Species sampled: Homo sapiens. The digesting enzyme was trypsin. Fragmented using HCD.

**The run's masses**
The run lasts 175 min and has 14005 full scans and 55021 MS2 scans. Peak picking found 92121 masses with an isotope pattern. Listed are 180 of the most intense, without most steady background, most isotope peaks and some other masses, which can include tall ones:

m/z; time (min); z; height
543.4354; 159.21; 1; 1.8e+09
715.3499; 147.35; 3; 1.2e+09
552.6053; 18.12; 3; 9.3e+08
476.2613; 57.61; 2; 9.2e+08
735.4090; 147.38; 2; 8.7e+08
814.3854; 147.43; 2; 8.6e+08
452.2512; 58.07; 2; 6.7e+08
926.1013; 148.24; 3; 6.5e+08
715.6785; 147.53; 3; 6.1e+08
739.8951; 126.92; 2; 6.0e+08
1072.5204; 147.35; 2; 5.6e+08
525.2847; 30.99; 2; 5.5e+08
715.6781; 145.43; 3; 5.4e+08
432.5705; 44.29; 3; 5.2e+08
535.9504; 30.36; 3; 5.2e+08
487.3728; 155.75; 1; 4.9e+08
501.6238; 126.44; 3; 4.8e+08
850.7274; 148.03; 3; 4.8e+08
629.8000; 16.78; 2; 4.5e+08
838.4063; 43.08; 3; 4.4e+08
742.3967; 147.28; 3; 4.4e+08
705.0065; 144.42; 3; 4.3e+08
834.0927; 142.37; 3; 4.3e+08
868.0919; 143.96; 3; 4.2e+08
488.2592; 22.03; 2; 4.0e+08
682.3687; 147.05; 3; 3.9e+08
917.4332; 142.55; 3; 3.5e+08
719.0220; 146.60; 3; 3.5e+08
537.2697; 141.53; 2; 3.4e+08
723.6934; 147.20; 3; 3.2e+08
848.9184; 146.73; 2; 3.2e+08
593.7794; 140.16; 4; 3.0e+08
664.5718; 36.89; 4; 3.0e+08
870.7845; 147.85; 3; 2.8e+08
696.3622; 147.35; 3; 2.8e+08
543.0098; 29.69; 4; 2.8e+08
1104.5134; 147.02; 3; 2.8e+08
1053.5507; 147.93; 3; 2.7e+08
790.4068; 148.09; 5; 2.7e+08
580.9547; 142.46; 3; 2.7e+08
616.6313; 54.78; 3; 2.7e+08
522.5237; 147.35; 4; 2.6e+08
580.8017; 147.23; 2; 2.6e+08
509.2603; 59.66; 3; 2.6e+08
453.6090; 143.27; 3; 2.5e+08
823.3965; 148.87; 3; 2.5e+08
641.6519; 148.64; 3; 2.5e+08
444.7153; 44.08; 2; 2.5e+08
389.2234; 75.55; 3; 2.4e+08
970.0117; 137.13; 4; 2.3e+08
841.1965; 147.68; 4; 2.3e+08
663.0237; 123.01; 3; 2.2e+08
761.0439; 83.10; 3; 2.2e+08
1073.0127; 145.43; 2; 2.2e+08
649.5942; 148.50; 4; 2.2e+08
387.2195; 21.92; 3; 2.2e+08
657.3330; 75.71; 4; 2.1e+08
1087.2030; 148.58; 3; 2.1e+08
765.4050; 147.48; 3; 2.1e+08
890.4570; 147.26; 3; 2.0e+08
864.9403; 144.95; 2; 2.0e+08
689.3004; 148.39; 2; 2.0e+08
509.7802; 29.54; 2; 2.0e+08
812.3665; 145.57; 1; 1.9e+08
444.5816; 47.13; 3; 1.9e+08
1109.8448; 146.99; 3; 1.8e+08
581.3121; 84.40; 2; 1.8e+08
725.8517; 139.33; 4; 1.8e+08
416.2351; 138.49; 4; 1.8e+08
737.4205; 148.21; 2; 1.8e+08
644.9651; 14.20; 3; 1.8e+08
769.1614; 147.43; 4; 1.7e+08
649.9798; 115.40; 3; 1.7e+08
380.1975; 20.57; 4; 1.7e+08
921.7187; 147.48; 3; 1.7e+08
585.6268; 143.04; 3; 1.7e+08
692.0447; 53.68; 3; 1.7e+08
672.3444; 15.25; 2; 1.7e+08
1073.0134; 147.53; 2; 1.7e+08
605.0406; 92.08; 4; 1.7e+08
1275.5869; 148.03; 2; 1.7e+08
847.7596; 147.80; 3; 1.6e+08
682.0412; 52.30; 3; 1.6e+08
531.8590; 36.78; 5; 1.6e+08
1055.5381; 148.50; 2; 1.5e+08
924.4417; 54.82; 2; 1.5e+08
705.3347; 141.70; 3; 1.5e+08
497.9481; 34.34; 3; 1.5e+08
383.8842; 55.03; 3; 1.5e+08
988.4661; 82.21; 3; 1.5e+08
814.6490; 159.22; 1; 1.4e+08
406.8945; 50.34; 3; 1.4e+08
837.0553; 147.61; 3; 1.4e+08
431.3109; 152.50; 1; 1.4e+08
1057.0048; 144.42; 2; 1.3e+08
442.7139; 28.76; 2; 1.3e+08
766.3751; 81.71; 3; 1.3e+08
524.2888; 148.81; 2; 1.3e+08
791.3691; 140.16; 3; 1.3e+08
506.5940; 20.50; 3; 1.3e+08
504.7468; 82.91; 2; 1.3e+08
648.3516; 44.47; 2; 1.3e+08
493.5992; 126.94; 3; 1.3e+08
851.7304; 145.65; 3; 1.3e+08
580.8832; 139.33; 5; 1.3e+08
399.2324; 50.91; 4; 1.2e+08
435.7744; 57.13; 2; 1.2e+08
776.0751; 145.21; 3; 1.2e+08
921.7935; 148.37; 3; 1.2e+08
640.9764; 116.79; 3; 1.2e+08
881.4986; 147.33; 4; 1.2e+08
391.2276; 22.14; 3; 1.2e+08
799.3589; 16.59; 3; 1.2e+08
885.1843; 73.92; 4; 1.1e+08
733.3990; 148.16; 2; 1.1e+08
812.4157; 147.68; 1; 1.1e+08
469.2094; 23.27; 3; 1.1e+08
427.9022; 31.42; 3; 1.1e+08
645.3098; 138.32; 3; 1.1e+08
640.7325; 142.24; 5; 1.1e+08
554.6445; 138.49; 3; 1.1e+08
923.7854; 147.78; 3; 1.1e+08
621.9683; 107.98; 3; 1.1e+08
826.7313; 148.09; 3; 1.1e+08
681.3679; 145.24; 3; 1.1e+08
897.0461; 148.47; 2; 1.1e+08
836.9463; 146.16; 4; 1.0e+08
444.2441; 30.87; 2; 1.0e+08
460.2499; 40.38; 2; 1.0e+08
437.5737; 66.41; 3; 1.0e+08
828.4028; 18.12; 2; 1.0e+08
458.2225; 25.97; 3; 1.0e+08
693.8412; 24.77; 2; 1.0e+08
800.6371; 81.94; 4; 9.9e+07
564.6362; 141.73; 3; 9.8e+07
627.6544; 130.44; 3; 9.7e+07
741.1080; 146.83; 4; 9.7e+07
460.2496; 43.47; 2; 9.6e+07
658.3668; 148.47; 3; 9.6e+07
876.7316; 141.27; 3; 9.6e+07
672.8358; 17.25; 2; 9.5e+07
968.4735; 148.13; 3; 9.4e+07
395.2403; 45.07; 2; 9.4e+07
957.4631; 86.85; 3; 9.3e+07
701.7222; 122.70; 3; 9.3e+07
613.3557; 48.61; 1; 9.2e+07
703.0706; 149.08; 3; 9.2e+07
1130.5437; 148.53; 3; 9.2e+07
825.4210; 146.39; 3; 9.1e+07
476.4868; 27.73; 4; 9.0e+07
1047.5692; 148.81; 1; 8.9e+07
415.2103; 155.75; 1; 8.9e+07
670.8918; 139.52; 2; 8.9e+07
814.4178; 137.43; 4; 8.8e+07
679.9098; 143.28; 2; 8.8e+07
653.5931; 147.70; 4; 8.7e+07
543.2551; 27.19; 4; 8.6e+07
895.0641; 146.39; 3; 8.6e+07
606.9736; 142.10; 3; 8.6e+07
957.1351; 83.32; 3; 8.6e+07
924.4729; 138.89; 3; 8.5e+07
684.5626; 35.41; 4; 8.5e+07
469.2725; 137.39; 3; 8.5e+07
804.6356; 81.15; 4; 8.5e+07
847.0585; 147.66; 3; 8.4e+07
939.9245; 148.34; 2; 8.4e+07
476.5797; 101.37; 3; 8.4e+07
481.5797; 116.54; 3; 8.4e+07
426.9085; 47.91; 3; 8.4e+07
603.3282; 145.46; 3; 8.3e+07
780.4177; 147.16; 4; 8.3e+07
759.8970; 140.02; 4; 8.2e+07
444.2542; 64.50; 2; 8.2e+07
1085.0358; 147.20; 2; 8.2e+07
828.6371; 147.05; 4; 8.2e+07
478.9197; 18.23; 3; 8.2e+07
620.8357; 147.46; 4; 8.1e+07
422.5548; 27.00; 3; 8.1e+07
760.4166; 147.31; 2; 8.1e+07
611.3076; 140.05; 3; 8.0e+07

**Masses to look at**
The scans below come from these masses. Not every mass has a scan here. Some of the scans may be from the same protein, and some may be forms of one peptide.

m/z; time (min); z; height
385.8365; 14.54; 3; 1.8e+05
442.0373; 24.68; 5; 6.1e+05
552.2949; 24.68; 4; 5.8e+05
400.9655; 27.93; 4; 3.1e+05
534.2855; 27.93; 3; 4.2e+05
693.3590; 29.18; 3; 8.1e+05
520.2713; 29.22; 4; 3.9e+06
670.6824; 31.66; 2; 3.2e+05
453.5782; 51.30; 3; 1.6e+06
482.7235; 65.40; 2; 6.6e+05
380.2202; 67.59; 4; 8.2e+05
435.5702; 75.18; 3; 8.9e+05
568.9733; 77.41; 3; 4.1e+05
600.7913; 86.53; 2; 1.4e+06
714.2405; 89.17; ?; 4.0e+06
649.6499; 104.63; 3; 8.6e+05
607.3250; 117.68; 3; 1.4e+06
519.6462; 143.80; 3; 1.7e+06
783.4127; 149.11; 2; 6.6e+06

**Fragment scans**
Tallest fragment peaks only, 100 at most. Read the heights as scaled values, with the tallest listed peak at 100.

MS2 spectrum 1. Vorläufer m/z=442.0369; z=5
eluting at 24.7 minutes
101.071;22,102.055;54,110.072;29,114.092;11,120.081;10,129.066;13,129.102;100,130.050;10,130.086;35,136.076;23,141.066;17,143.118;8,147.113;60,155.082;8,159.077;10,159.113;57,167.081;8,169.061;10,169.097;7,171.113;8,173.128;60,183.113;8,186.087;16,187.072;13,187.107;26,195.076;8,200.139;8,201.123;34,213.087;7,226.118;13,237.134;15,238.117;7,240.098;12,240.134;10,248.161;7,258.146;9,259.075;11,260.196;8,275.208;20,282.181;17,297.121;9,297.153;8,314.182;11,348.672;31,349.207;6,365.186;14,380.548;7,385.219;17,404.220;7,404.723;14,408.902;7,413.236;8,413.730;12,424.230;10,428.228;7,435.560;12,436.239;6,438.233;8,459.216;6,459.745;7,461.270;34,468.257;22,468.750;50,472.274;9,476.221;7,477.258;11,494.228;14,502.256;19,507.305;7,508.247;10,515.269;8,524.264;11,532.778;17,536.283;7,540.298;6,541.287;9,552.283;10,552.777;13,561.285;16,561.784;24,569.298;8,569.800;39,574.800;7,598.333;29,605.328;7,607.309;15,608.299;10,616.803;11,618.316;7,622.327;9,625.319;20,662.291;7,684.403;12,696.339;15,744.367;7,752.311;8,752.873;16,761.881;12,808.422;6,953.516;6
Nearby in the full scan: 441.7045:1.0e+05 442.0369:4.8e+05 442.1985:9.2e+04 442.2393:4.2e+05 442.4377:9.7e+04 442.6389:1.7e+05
Fragment ions:
101.071 immonium Q
102.055 immonium E
110.072 immonium H
129.102 y1-H2O
130.086 y1-NH3
147.113 y1
173.128 a2
183.113 b2-H2O
201.123 b2
226.118 internal-APG
240.134 internal-SVA-H2O
258.146 internal-SVA
275.208 y2
282.181 b3-H2O
314.182 internal-ANK
349.207 y6²⁺
385.219 internal-ANKA
404.220 y7-H2O²⁺
404.723 y7-NH3²⁺
413.236 y7²⁺
461.270 y4
468.257 y8-H2O²⁺
468.750 y8-NH3²⁺
477.258 y8²⁺
532.778 y9-NH3²⁺
541.287 y9²⁺
561.285 y10-NH3²⁺
569.800 y10²⁺
598.333 y5
618.316 b13-H2O²⁺
625.319 y11-H2O²⁺
684.403 b7
752.873 y14-H2O²⁺
761.881 y14²⁺
808.422 y7-NH3
953.516 y8
Best hit: LSVANKAPGTEGQQQVHGEKK, near certain

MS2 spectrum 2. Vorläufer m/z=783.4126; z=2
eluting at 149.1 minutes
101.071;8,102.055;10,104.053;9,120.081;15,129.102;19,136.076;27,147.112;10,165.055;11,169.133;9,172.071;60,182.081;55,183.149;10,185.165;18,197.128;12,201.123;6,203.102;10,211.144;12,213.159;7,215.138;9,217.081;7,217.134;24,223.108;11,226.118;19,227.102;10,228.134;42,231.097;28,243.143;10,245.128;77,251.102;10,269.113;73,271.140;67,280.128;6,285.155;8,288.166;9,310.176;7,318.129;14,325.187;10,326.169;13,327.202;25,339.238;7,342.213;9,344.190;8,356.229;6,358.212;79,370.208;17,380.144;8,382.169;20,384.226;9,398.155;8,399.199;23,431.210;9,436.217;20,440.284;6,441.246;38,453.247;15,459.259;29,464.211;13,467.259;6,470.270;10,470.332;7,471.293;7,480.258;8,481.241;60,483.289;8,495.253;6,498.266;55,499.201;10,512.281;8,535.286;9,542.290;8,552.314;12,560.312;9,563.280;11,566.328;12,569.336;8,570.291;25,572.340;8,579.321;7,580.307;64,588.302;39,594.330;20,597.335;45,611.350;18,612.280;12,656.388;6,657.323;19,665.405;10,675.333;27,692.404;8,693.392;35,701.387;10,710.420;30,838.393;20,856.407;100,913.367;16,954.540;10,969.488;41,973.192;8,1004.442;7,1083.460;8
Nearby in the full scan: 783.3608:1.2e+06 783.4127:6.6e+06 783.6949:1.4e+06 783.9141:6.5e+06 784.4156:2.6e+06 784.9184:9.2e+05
Fragment ions:
101.071 immonium Q
102.055 immonium E
120.081 immonium F
136.076 immonium Y
172.071 b2
182.081 y1
183.149 internal-IP-CO
185.165 internal-VI-CO
197.128 internal-LT-H2O
203.102 internal-TE-CO
211.144 internal-IP
213.159 internal-VI
215.138 internal-LT
217.081 internal-ES
217.134 internal-PF-CO
228.134 internal-VQ
231.097 internal-TE
243.143 a3
245.128 internal-PF
251.102 y2-H2O
269.113 y2
271.140 b3
318.129 internal-TES
327.202 internal-VQV
358.212 internal-IPF
380.144 y3-H2O
382.169 b4-NH3
398.155 y3
399.199 b4
431.210 internal-LTES
440.284 internal-QVVI
441.246 internal-NVQV
459.259 internal-PFLT
470.270 a5
471.293 internal-IPFL
480.258 b5-H2O
481.241 b5-NH3
498.266 b5
499.201 y4
569.336 a6
579.321 b6-H2O
580.307 b6-NH3
588.302 internal-PFLTE
597.335 b6
612.280 y5
675.333 internal-PFLTES
692.404 b7-H2O
693.392 b7-NH3
710.420 b7
838.393 y7-H2O
856.407 y7
954.540 b9
969.488 y8
Best hit: GNVQVVIPFLTESY, near certain

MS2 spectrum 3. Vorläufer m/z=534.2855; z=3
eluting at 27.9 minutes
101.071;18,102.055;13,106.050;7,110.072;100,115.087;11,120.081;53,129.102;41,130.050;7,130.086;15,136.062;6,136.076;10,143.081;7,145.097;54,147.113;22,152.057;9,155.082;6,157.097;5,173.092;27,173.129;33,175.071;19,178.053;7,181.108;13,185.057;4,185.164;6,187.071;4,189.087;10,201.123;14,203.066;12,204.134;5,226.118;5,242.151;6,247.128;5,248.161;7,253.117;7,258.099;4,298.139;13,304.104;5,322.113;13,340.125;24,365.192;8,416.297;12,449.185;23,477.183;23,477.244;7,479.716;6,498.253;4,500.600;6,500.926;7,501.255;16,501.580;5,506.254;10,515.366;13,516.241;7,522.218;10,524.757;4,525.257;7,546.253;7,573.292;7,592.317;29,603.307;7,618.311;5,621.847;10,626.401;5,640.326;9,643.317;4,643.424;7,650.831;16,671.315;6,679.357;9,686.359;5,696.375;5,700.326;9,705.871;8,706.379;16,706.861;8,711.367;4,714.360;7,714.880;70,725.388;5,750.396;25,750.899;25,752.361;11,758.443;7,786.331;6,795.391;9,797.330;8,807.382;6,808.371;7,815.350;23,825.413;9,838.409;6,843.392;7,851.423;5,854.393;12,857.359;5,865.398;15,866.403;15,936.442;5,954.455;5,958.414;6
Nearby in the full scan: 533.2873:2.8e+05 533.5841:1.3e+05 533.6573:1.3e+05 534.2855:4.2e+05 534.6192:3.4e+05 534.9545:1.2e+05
Fragment ions:
101.071 immonium Q
102.055 immonium E
129.102 y1-H2O
130.086 y1-NH3
145.097 a2
147.113 y1
155.082 b2-H2O
173.092 b2
226.118 b3-H2O
416.297 y3
479.716 b9²⁺
500.600 y13³⁺
515.366 y4
621.847 y10²⁺
626.401 y5-NH3
643.317 b6
643.424 y5
679.357 y11²⁺
686.359 a7
705.871 y12-H2O²⁺
706.379 y12-NH3²⁺
714.360 b7
714.880 y12²⁺
750.396 y13²⁺
750.899 y13²⁺ iso1
758.443 y6
843.392 b8
958.414 b9
Best hit: TAADRQAEDQVLRK, near certain

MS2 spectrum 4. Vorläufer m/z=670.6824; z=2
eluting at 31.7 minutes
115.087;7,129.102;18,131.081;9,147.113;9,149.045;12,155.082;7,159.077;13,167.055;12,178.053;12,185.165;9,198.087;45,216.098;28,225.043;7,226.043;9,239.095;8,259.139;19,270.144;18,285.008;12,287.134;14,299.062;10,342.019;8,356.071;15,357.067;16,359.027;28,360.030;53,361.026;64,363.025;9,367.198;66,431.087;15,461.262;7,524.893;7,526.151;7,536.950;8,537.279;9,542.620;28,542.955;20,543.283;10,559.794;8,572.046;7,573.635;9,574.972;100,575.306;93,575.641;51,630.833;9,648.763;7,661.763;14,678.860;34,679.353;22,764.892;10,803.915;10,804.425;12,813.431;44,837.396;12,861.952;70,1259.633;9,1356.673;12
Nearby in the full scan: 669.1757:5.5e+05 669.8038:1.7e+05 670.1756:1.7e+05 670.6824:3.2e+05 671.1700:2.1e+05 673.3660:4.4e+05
Fragment ions: nothing assigned
Best hit: none found

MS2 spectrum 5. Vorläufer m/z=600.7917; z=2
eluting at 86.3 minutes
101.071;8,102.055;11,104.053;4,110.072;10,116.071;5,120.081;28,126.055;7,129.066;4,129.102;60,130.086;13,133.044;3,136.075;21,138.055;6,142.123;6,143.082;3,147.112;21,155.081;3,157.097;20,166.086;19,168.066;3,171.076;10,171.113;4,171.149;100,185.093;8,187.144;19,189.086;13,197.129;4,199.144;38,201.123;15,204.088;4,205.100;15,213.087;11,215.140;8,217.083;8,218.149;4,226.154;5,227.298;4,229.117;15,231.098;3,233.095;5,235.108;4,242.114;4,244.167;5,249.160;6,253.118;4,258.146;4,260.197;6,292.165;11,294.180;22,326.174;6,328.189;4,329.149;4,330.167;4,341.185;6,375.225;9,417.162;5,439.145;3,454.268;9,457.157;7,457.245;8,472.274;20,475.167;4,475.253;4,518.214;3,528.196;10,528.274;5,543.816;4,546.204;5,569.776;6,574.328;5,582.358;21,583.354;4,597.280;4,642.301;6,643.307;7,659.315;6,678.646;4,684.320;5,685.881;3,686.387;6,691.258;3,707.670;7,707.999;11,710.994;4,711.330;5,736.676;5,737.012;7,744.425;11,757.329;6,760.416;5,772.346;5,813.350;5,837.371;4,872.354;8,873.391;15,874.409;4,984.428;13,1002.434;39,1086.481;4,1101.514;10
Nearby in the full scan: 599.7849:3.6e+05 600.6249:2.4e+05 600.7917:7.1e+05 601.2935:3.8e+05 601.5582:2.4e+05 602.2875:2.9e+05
Fragment ions:
102.055 immonium E
120.081 immonium F
136.075 immonium Y
166.086 y1
171.149 a2
199.144 b2
294.180 y2
328.189 b3
330.167 internal-VET
417.162 internal-TEDA
457.245 y3
475.167 internal-ETED
528.274 y4
643.307 y5
772.346 y6
873.391 y7
984.428 y8-H2O
1002.434 y8
1101.514 y9
Best hit: VVETEDAYKF, near certain

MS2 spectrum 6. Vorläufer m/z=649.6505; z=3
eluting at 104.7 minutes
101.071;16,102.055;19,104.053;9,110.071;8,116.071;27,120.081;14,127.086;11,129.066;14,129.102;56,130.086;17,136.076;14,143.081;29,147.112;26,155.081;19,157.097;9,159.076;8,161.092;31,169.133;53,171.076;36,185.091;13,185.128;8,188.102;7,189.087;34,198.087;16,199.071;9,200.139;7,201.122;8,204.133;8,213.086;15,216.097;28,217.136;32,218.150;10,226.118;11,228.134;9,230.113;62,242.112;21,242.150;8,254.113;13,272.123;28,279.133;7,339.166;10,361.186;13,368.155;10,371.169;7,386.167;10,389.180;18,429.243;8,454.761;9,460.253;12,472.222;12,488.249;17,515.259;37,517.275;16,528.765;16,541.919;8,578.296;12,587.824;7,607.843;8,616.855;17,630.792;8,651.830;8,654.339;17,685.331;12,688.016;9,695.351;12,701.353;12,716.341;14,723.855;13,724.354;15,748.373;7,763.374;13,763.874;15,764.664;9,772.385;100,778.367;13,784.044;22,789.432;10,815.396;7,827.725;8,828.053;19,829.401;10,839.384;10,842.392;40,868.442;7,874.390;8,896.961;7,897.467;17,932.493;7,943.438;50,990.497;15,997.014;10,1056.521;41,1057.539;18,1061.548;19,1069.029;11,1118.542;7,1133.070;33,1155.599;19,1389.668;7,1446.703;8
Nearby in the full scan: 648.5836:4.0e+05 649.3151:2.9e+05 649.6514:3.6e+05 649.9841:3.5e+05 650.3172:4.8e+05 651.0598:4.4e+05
Fragment ions:
101.071 immonium Q
104.053 immonium M
110.071 immonium H
120.081 immonium F
129.102 y1-H2O
130.086 y1-NH3
147.112 y1
161.092 a2
171.076 b2-H2O
189.087 b2
200.139 y2-H2O
201.122 y2-NH3
218.150 y2
242.112 internal-PGS
272.123 b3-H2O
371.169 internal-NGQA
386.167 b4-H2O
389.180 internal-PGSF
472.222 y9²⁺
488.249 internal-PGSFV
517.275 y5
528.765 y10²⁺
578.296 y11²⁺
651.830 y12²⁺
654.339 y6
695.351 y13²⁺
723.855 y14²⁺
724.354 y14²⁺ iso1
763.374 y15-H2O²⁺
763.874 y15-NH3²⁺
772.385 y15²⁺
829.401 y16²⁺
842.392 y8
874.390 b9-NH3
943.438 y9
1056.521 y10
1155.599 y11
1389.668 y13
1446.703 y14
Best hit: STTNPGSFVLTGMHNGQAK, near certain

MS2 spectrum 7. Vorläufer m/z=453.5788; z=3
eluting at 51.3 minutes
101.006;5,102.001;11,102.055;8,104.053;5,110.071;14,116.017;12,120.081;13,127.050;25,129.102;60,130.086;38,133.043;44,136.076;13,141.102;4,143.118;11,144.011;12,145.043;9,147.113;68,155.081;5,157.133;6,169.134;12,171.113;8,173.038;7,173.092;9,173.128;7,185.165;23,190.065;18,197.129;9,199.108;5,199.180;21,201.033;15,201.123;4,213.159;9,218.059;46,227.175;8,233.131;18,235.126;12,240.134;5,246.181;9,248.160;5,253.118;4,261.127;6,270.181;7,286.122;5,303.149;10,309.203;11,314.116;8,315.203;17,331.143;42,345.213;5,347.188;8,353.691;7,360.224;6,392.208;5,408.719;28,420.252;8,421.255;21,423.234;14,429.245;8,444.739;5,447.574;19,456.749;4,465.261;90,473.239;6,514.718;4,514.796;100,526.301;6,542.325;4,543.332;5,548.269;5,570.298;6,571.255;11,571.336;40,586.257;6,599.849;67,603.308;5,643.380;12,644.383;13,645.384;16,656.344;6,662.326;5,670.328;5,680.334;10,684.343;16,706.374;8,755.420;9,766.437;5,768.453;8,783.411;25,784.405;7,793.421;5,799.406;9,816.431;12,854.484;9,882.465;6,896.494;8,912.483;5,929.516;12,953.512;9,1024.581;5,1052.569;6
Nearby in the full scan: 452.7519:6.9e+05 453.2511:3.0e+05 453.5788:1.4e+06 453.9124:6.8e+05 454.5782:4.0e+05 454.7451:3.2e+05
Fragment ions:
102.055 immonium E
129.102 y1-H2O
130.086 y1-NH3
133.043 a1
143.118 internal-GL-CO
147.113 y1
171.113 internal-GL
185.165 internal-LV-CO
190.065 a2
213.159 internal-LV
218.059 b2
246.181 y2
270.181 internal-GLV
303.149 a3
331.143 b3
360.224 y3
408.719 y8²⁺
447.574 p-H2O³⁺
456.749 y9-NH3²⁺
465.261 y9²⁺
514.796 y10²⁺
548.269 b11-H2O²⁺
571.336 y11²⁺
599.849 y12²⁺
603.308 y6
799.406 y8-NH3
816.431 y8
912.483 y9-NH3
929.516 y9
Best hit: C[Carbamidomethyl]GLVIGRGGENVK, near certain
Looks chimeric with: M[Oxidation]LTINPAK/2 at m/z 452.25, with b2 261.127, y3 315.203, y4 429.245, y5 542.325, y6 643.380

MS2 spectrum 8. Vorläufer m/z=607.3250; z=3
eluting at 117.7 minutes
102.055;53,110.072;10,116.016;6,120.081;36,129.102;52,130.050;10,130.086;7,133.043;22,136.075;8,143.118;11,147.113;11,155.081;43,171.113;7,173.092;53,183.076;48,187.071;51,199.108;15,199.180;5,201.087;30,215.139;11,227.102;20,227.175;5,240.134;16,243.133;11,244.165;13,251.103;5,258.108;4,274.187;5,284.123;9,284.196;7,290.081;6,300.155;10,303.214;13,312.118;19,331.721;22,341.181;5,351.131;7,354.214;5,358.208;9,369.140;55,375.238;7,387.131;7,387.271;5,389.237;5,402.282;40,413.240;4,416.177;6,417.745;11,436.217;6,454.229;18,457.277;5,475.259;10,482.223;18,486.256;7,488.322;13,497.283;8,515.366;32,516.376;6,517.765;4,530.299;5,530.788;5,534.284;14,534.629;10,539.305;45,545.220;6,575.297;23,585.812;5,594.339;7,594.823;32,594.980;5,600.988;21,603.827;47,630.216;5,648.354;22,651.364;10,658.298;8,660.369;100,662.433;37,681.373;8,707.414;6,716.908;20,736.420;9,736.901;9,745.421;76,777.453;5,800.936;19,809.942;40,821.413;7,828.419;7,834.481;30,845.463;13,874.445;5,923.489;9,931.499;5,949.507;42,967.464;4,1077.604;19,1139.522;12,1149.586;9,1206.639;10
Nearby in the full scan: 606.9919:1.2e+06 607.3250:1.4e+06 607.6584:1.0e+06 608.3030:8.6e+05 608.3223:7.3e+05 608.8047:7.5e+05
Fragment ions:
102.055 a1
120.081 immonium F
129.102 y1-H2O
130.086 y1-NH3
143.118 internal-GL-CO
147.113 y1
171.113 internal-GL
173.092 a2
183.076 b2-H2O
187.071 internal-EG
199.180 internal-LL-CO
201.087 b2
215.139 internal-LE-CO
227.175 internal-LL
243.133 internal-LE
258.108 internal-AEG
284.196 internal-GLL
300.155 internal-EGL
303.214 y2
312.118 b3-H2O
331.721 y5²⁺
369.140 b4-H2O
389.237 y6²⁺
402.282 y3
413.240 internal-EGLL
416.177 internal-KDGD
417.745 y7²⁺
475.259 y8²⁺
482.223 b5-H2O
486.256 internal-LEKD
497.283 y13³⁺
515.366 y4
530.299 y9-H2O²⁺
530.788 y9-NH3²⁺
539.305 y9²⁺
594.823 y10-H2O²⁺
600.988 p-H2O³⁺
603.827 y10²⁺
651.364 y11-H2O²⁺
660.369 y11²⁺
662.433 y5
716.908 y12²⁺
736.420 y13-H2O²⁺
736.901 y13-NH3²⁺
745.421 y13²⁺
777.453 y6
800.936 y14-H2O²⁺
809.942 y14²⁺
828.419 b15-NH3²⁺
834.481 y7
845.463 y15²⁺
931.499 y8-H2O
949.507 y8
967.464 b9-H2O
1077.604 y9
1139.522 b11-H2O
1206.639 y10
Best hit: EAEGLLEKDGDFLVRK as its M+1 isotope, near certain

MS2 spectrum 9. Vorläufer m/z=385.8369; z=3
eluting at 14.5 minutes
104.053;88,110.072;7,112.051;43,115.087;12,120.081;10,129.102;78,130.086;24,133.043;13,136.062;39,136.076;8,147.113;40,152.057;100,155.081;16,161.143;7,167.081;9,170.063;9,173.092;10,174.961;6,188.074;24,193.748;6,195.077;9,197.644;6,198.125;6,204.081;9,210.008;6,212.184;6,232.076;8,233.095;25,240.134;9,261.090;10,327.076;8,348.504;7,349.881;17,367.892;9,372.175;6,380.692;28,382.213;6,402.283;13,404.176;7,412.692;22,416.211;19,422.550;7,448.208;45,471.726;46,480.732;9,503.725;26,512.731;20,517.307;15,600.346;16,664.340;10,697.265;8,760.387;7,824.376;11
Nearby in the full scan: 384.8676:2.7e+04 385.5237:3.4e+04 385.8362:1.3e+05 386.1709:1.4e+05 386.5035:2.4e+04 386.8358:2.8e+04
Fragment ions:
104.053 immonium M
129.102 y1-H2O
130.086 y1-NH3
133.043 immonium C(cam)
147.113 y1
233.095 a2
261.090 b2
380.692 y6-CH4SO²⁺
402.283 y3
404.176 y6-NH3²⁺
412.692 y6²⁺
416.211 y7-CH4SO²⁺
448.208 y7²⁺
480.732 y8-CH4SO²⁺
503.725 y8-H2O²⁺
512.731 y8²⁺
517.307 y4
600.346 y5-CH4SO
664.340 y5
824.376 y6
Best hit: MEAC[Carbamidomethyl]M[Oxidation]DRVK, near certain

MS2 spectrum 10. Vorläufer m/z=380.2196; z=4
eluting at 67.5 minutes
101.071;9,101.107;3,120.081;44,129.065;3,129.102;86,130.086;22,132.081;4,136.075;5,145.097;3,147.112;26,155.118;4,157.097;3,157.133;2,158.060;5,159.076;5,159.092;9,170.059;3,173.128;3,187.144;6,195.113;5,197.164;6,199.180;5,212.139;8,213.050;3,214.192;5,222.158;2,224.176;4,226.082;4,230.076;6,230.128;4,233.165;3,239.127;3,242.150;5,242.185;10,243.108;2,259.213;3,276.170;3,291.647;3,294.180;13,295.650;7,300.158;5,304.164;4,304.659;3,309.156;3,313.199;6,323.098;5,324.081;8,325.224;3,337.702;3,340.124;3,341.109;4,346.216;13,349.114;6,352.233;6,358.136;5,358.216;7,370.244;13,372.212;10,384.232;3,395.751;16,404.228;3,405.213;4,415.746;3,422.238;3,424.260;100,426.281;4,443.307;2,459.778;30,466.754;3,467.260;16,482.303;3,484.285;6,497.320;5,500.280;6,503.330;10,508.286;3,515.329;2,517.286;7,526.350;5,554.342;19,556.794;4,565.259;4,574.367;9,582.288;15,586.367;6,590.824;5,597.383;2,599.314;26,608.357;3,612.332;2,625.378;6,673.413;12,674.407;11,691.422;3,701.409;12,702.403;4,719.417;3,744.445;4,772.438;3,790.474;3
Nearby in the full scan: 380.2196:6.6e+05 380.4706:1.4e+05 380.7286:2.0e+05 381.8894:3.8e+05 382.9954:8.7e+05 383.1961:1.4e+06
Fragment ions:
101.071 immonium Q
101.107 a1
120.081 immonium F
129.065 internal-AG
129.102 y1-H2O
130.086 y1-NH3
147.112 y1
157.097 internal-GV
214.192 a2
224.176 b2-H2O
230.076 internal-ND
242.150 internal-IQ
242.185 b2
243.108 internal-QN
276.170 y2-H2O
291.647 b5-NH3²⁺
294.180 y2
300.158 b5²⁺
313.199 internal-GVR
337.702 y5-NH3²⁺
346.216 y5²⁺
352.233 b3-H2O
358.136 internal-QND
370.244 b3
384.232 internal-AGVR
395.751 y6²⁺
404.228 y3-H2O
405.213 y3-NH3
415.746 y7-NH3²⁺
422.238 y3
424.260 y7²⁺
426.281 internal-GVRI
459.778 y8²⁺
467.260 b4-NH3
484.285 b4
497.320 internal-VRIQ
508.286 y9-H2O²⁺
517.286 y9²⁺
582.288 b5-NH3
599.314 b5
691.422 y5
Best hit: KIQNDAGVRIQFK as its M+1 isotope, near certain

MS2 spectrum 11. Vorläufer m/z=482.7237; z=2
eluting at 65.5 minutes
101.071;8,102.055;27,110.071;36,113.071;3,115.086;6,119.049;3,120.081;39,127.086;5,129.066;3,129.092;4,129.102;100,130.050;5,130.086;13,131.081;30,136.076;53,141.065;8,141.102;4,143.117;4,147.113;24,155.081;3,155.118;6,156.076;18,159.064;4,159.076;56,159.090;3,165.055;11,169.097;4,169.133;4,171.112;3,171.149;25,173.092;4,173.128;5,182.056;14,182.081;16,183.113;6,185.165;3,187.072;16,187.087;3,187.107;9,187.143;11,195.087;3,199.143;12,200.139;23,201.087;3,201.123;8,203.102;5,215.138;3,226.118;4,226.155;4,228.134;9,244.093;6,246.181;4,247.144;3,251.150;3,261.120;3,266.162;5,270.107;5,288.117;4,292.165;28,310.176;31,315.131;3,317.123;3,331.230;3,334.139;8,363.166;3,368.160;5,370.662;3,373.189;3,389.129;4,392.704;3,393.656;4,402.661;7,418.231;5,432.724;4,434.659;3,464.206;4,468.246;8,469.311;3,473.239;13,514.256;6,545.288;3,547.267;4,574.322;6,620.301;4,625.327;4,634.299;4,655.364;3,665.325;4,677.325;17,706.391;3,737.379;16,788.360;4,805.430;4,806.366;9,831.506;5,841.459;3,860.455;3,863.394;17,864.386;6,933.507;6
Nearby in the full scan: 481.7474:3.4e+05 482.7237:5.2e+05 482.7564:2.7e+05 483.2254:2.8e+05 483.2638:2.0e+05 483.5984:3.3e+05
Fragment ions:
102.055 immonium E
120.081 immonium F
131.081 a2
136.076 immonium Y
141.065 b2-H2O
159.076 b2
182.081 y1
244.093 internal-GEG
270.107 b3-H2O
288.117 b3
292.165 y2-H2O
310.176 y2
334.139 internal-EGF
368.160 internal-GFY
473.239 y3
620.301 y4
677.325 y5
788.360 y6-H2O
806.366 y6
863.394 y7
Best hit: TGEGFYKY, near certain

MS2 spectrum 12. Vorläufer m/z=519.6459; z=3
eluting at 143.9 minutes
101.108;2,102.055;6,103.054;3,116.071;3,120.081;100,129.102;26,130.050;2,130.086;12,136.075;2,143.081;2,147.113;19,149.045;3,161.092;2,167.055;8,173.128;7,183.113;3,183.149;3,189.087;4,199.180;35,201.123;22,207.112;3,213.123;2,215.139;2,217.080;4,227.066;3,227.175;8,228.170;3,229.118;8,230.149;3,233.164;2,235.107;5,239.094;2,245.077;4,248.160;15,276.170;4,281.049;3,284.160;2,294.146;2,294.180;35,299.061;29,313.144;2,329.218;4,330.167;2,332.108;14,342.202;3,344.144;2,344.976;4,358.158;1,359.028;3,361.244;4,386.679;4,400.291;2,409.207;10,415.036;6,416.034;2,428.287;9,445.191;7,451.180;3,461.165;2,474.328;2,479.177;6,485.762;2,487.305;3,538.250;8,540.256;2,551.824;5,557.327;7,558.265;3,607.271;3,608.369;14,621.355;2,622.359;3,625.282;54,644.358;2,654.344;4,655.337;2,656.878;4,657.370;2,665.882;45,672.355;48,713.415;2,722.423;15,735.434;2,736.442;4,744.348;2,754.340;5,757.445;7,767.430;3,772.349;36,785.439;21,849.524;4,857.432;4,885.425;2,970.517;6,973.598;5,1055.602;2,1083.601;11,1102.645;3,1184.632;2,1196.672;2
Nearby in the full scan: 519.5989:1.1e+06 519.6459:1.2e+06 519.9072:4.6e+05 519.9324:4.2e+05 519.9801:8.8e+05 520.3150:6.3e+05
Fragment ions:
101.108 immonium K
102.055 immonium E
116.071 y2-NH3²⁺
129.102 y1-H2O
130.086 y1-NH3
147.113 y1
199.180 a2
227.175 b2
230.149 y2-H2O
248.160 y2
342.202 b3
358.158 internal-DLE
361.244 y3
474.328 y4
485.762 b8²⁺
487.305 y8²⁺
551.824 y9²⁺
608.369 y10²⁺
656.878 y11-H2O²⁺
657.370 y11-NH3²⁺
665.882 y11²⁺
713.415 y12-H2O²⁺
722.423 y12²⁺
970.517 b8
973.598 y8
1055.602 a9
1083.601 b9
1102.645 y9
Best hit: LLDLETERILLTK, near certain

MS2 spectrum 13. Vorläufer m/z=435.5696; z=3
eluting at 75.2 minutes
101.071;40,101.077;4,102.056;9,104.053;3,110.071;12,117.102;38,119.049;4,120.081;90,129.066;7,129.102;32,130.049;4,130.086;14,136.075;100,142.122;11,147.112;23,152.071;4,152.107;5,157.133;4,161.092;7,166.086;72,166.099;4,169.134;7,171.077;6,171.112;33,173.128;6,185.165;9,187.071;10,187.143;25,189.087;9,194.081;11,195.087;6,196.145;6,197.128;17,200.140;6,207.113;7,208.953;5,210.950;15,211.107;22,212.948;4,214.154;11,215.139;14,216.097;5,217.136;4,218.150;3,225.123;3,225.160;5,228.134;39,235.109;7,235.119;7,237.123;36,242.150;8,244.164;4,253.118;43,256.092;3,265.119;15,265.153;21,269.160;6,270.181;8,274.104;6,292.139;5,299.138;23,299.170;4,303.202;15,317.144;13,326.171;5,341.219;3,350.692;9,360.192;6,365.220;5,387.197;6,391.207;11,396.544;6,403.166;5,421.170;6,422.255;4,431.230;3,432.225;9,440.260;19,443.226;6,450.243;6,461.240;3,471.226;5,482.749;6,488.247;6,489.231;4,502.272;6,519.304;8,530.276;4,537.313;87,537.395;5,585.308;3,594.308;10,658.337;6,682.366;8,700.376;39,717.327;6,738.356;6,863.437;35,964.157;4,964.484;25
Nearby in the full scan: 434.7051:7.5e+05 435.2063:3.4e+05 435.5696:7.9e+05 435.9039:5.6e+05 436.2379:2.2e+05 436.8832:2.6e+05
Fragment ions:
101.071 immonium Q
110.071 immonium H
129.102 y1-H2O
130.086 y1-NH3
136.075 immonium Y
147.112 y1
152.107 y3²⁺
200.140 a2
211.107 b2-NH3
228.134 b2
269.160 y5²⁺
292.139 internal-PHG
303.202 y3
341.219 b3
350.692 y6²⁺
391.207 internal-PHGV
432.225 y7²⁺
440.260 y4
482.749 y8²⁺
537.313 y5
594.308 y10-H2O²⁺
700.376 y6
863.437 y7
964.484 y8
Best hit: VQLTYYPHGVK, near certain

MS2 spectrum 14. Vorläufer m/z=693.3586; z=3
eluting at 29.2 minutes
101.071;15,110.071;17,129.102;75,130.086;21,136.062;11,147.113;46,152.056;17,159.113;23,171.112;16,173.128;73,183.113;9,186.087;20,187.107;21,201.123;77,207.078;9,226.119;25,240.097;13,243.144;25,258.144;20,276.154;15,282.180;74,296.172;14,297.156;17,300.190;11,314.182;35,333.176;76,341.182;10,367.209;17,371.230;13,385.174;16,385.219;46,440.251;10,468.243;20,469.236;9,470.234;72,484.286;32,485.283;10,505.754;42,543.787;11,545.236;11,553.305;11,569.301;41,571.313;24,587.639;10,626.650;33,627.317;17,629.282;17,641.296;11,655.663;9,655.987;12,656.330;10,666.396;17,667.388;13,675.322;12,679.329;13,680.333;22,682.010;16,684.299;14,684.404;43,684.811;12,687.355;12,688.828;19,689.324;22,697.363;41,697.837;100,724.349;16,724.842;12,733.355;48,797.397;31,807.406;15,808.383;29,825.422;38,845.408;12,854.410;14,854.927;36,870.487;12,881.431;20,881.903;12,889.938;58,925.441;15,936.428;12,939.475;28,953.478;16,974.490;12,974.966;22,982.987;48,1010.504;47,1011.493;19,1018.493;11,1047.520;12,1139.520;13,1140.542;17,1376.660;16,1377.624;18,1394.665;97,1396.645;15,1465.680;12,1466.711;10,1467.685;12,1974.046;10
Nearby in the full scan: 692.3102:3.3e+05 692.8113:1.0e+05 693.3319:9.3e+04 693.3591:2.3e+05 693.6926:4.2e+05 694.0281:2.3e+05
Compared with scan 1, the neutral mass is about 128.09 Da lighter. Recurring here: that scan's b2, b7 and y1. Moved by the same mass, divided by the ion's charge: that scan's y4 to 333.176 (y3 here), y5 to 470.234 (y4 here), y8 to 825.422 (y7 here), y10²⁺ to 505.754 (y9²⁺ here), y14²⁺ to 697.837 (y13²⁺ here).
Fragment ions:
101.071 immonium Q
110.071 immonium H
129.102 y1-H2O
130.086 y1-NH3
147.113 y1
159.113 internal-SV-CO
171.112 internal-VA
173.128 a2
183.113 b2-H2O
186.087 internal-AN
187.107 internal-SV
201.123 b2
226.119 internal-APG
243.144 internal-NK
258.144 y2-H2O
276.154 y2
282.180 b3-H2O
300.190 b3
314.182 internal-ANK
333.176 y3
371.230 b4
385.174 internal-PGTE
385.219 internal-ANKA
468.243 b5-NH3
470.234 y4
505.754 y9²⁺
569.301 y5
626.650 y18³⁺
627.317 b13²⁺
655.663 y19³⁺
666.396 b7-H2O
680.333 y6-NH3
684.404 b7
687.355 p-H2O³⁺
688.828 y13-H2O²⁺
689.324 y13-NH3²⁺
697.363 y6
697.837 y13²⁺
724.349 y14-H2O²⁺
724.842 y14-NH3²⁺
733.355 y14²⁺
797.397 y15²⁺
807.406 y7-H2O
808.383 y7-NH3
825.422 y7
845.408 y16-H2O²⁺
854.410 y16²⁺
881.431 y17-NH3²⁺
889.938 y17²⁺
939.475 y18²⁺
953.478 y8
974.490 y19-NH3²⁺
982.987 y19²⁺
1010.504 y9
1376.660 y13-H2O
1377.624 y13-NH3
1394.665 y13
1465.680 y14
Best hit: LSVANKAPGTEGQQQVHGEK, near certain

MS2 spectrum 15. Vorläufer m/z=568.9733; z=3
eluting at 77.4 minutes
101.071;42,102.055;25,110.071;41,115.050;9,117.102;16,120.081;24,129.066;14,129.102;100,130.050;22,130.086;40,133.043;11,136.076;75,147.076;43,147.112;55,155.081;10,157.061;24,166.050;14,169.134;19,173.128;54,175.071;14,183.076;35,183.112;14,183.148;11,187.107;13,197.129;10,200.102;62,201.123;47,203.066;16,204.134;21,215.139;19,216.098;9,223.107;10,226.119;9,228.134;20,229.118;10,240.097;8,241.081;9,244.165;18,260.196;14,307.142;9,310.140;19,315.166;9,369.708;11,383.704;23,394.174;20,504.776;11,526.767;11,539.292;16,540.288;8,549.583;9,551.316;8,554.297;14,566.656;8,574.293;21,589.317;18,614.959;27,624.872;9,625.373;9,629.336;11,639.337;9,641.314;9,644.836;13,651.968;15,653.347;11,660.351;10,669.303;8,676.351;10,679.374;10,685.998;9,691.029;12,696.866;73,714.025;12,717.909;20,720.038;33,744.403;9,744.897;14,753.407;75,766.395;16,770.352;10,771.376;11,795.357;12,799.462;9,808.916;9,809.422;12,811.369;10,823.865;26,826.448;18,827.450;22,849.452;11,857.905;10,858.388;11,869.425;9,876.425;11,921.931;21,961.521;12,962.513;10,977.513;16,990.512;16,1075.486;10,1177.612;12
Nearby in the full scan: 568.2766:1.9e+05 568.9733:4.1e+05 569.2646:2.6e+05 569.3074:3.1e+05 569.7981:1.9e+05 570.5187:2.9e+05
Fragment ions:
101.071 immonium Q
129.102 y1-H2O
130.086 y1-NH3
133.043 immonium C(cam)
147.112 y1
183.076 b2-NH3
200.102 b2
307.142 y2
315.166 internal-VQS
394.174 y3
589.317 y10²⁺
644.836 y11-NH3²⁺
653.347 y11²⁺
696.866 y12²⁺
744.403 y13-H2O²⁺
744.897 y13-NH3²⁺
753.407 y13²⁺
771.376 b14-NH3²⁺
808.916 y14-NH3²⁺
809.422 y14-NH3²⁺ iso1
849.452 y7
977.513 y8
Best hit: AQLSQTVQSRLVSC[Carbamidomethyl]K, near certain

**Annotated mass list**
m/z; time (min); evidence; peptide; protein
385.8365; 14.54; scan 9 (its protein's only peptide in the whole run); MEAC[Carbamidomethyl]M[Oxidation]DRVK; GNG4 (rests on one peptide)
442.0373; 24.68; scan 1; LSVANKAPGTEGQQQVHGEKK; FAIM2
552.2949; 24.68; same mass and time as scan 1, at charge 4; LSVANKAPGTEGQQQVHGEKK; FAIM2
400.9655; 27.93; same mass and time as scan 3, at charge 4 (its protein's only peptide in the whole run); TAADRQAEDQVLRK; MICAL1 (rests on one peptide)
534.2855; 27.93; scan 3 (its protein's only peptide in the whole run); TAADRQAEDQVLRK; MICAL1 (rests on one peptide)
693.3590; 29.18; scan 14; LSVANKAPGTEGQQQVHGEK; FAIM2
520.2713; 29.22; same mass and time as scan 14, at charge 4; LSVANKAPGTEGQQQVHGEK; FAIM2
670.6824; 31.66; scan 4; unknown; -
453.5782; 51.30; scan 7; C[Carbamidomethyl]GLVIGRGGENVK; KHSRP
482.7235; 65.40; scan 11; TGEGFYKY; HADH
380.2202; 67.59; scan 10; KIQNDAGVRIQFK as its M+1 isotope; KHSRP (or a close relative)
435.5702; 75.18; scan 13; VQLTYYPHGVK; PPIP5K1
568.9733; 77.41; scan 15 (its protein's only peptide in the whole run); AQLSQTVQSRLVSC[Carbamidomethyl]K; PPP4R4 (rests on one peptide)
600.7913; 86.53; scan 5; VVETEDAYKF; RAB35
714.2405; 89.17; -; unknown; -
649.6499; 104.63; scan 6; STTNPGSFVLTGMHNGQAK; SHC3
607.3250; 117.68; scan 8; EAEGLLEKDGDFLVRK as its M+1 isotope; SHC3
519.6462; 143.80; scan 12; LLDLETERILLTK; GOLGA4
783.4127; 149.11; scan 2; GNVQVVIPFLTESY; UBA1

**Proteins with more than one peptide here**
- Scans 1 and 14: 2 peptides of Protein lifeguard 2 (FAIM2, Q9BWQ8). These scans cover residues 6-26 of its 316 residues.
- Scans 6 and 8: 2 peptides of SHC-transforming protein 3 (SHC3, Q92529). These scans cover residues 508-542 of its 594 residues.
- Scans 7 and 10: 2 peptides of Far upstream element-binding protein 2 (KHSRP, Q92945). These scans cover residues 347-359 and 436-448 of its 711 residues. 1 of the peptides could also come from a close relative.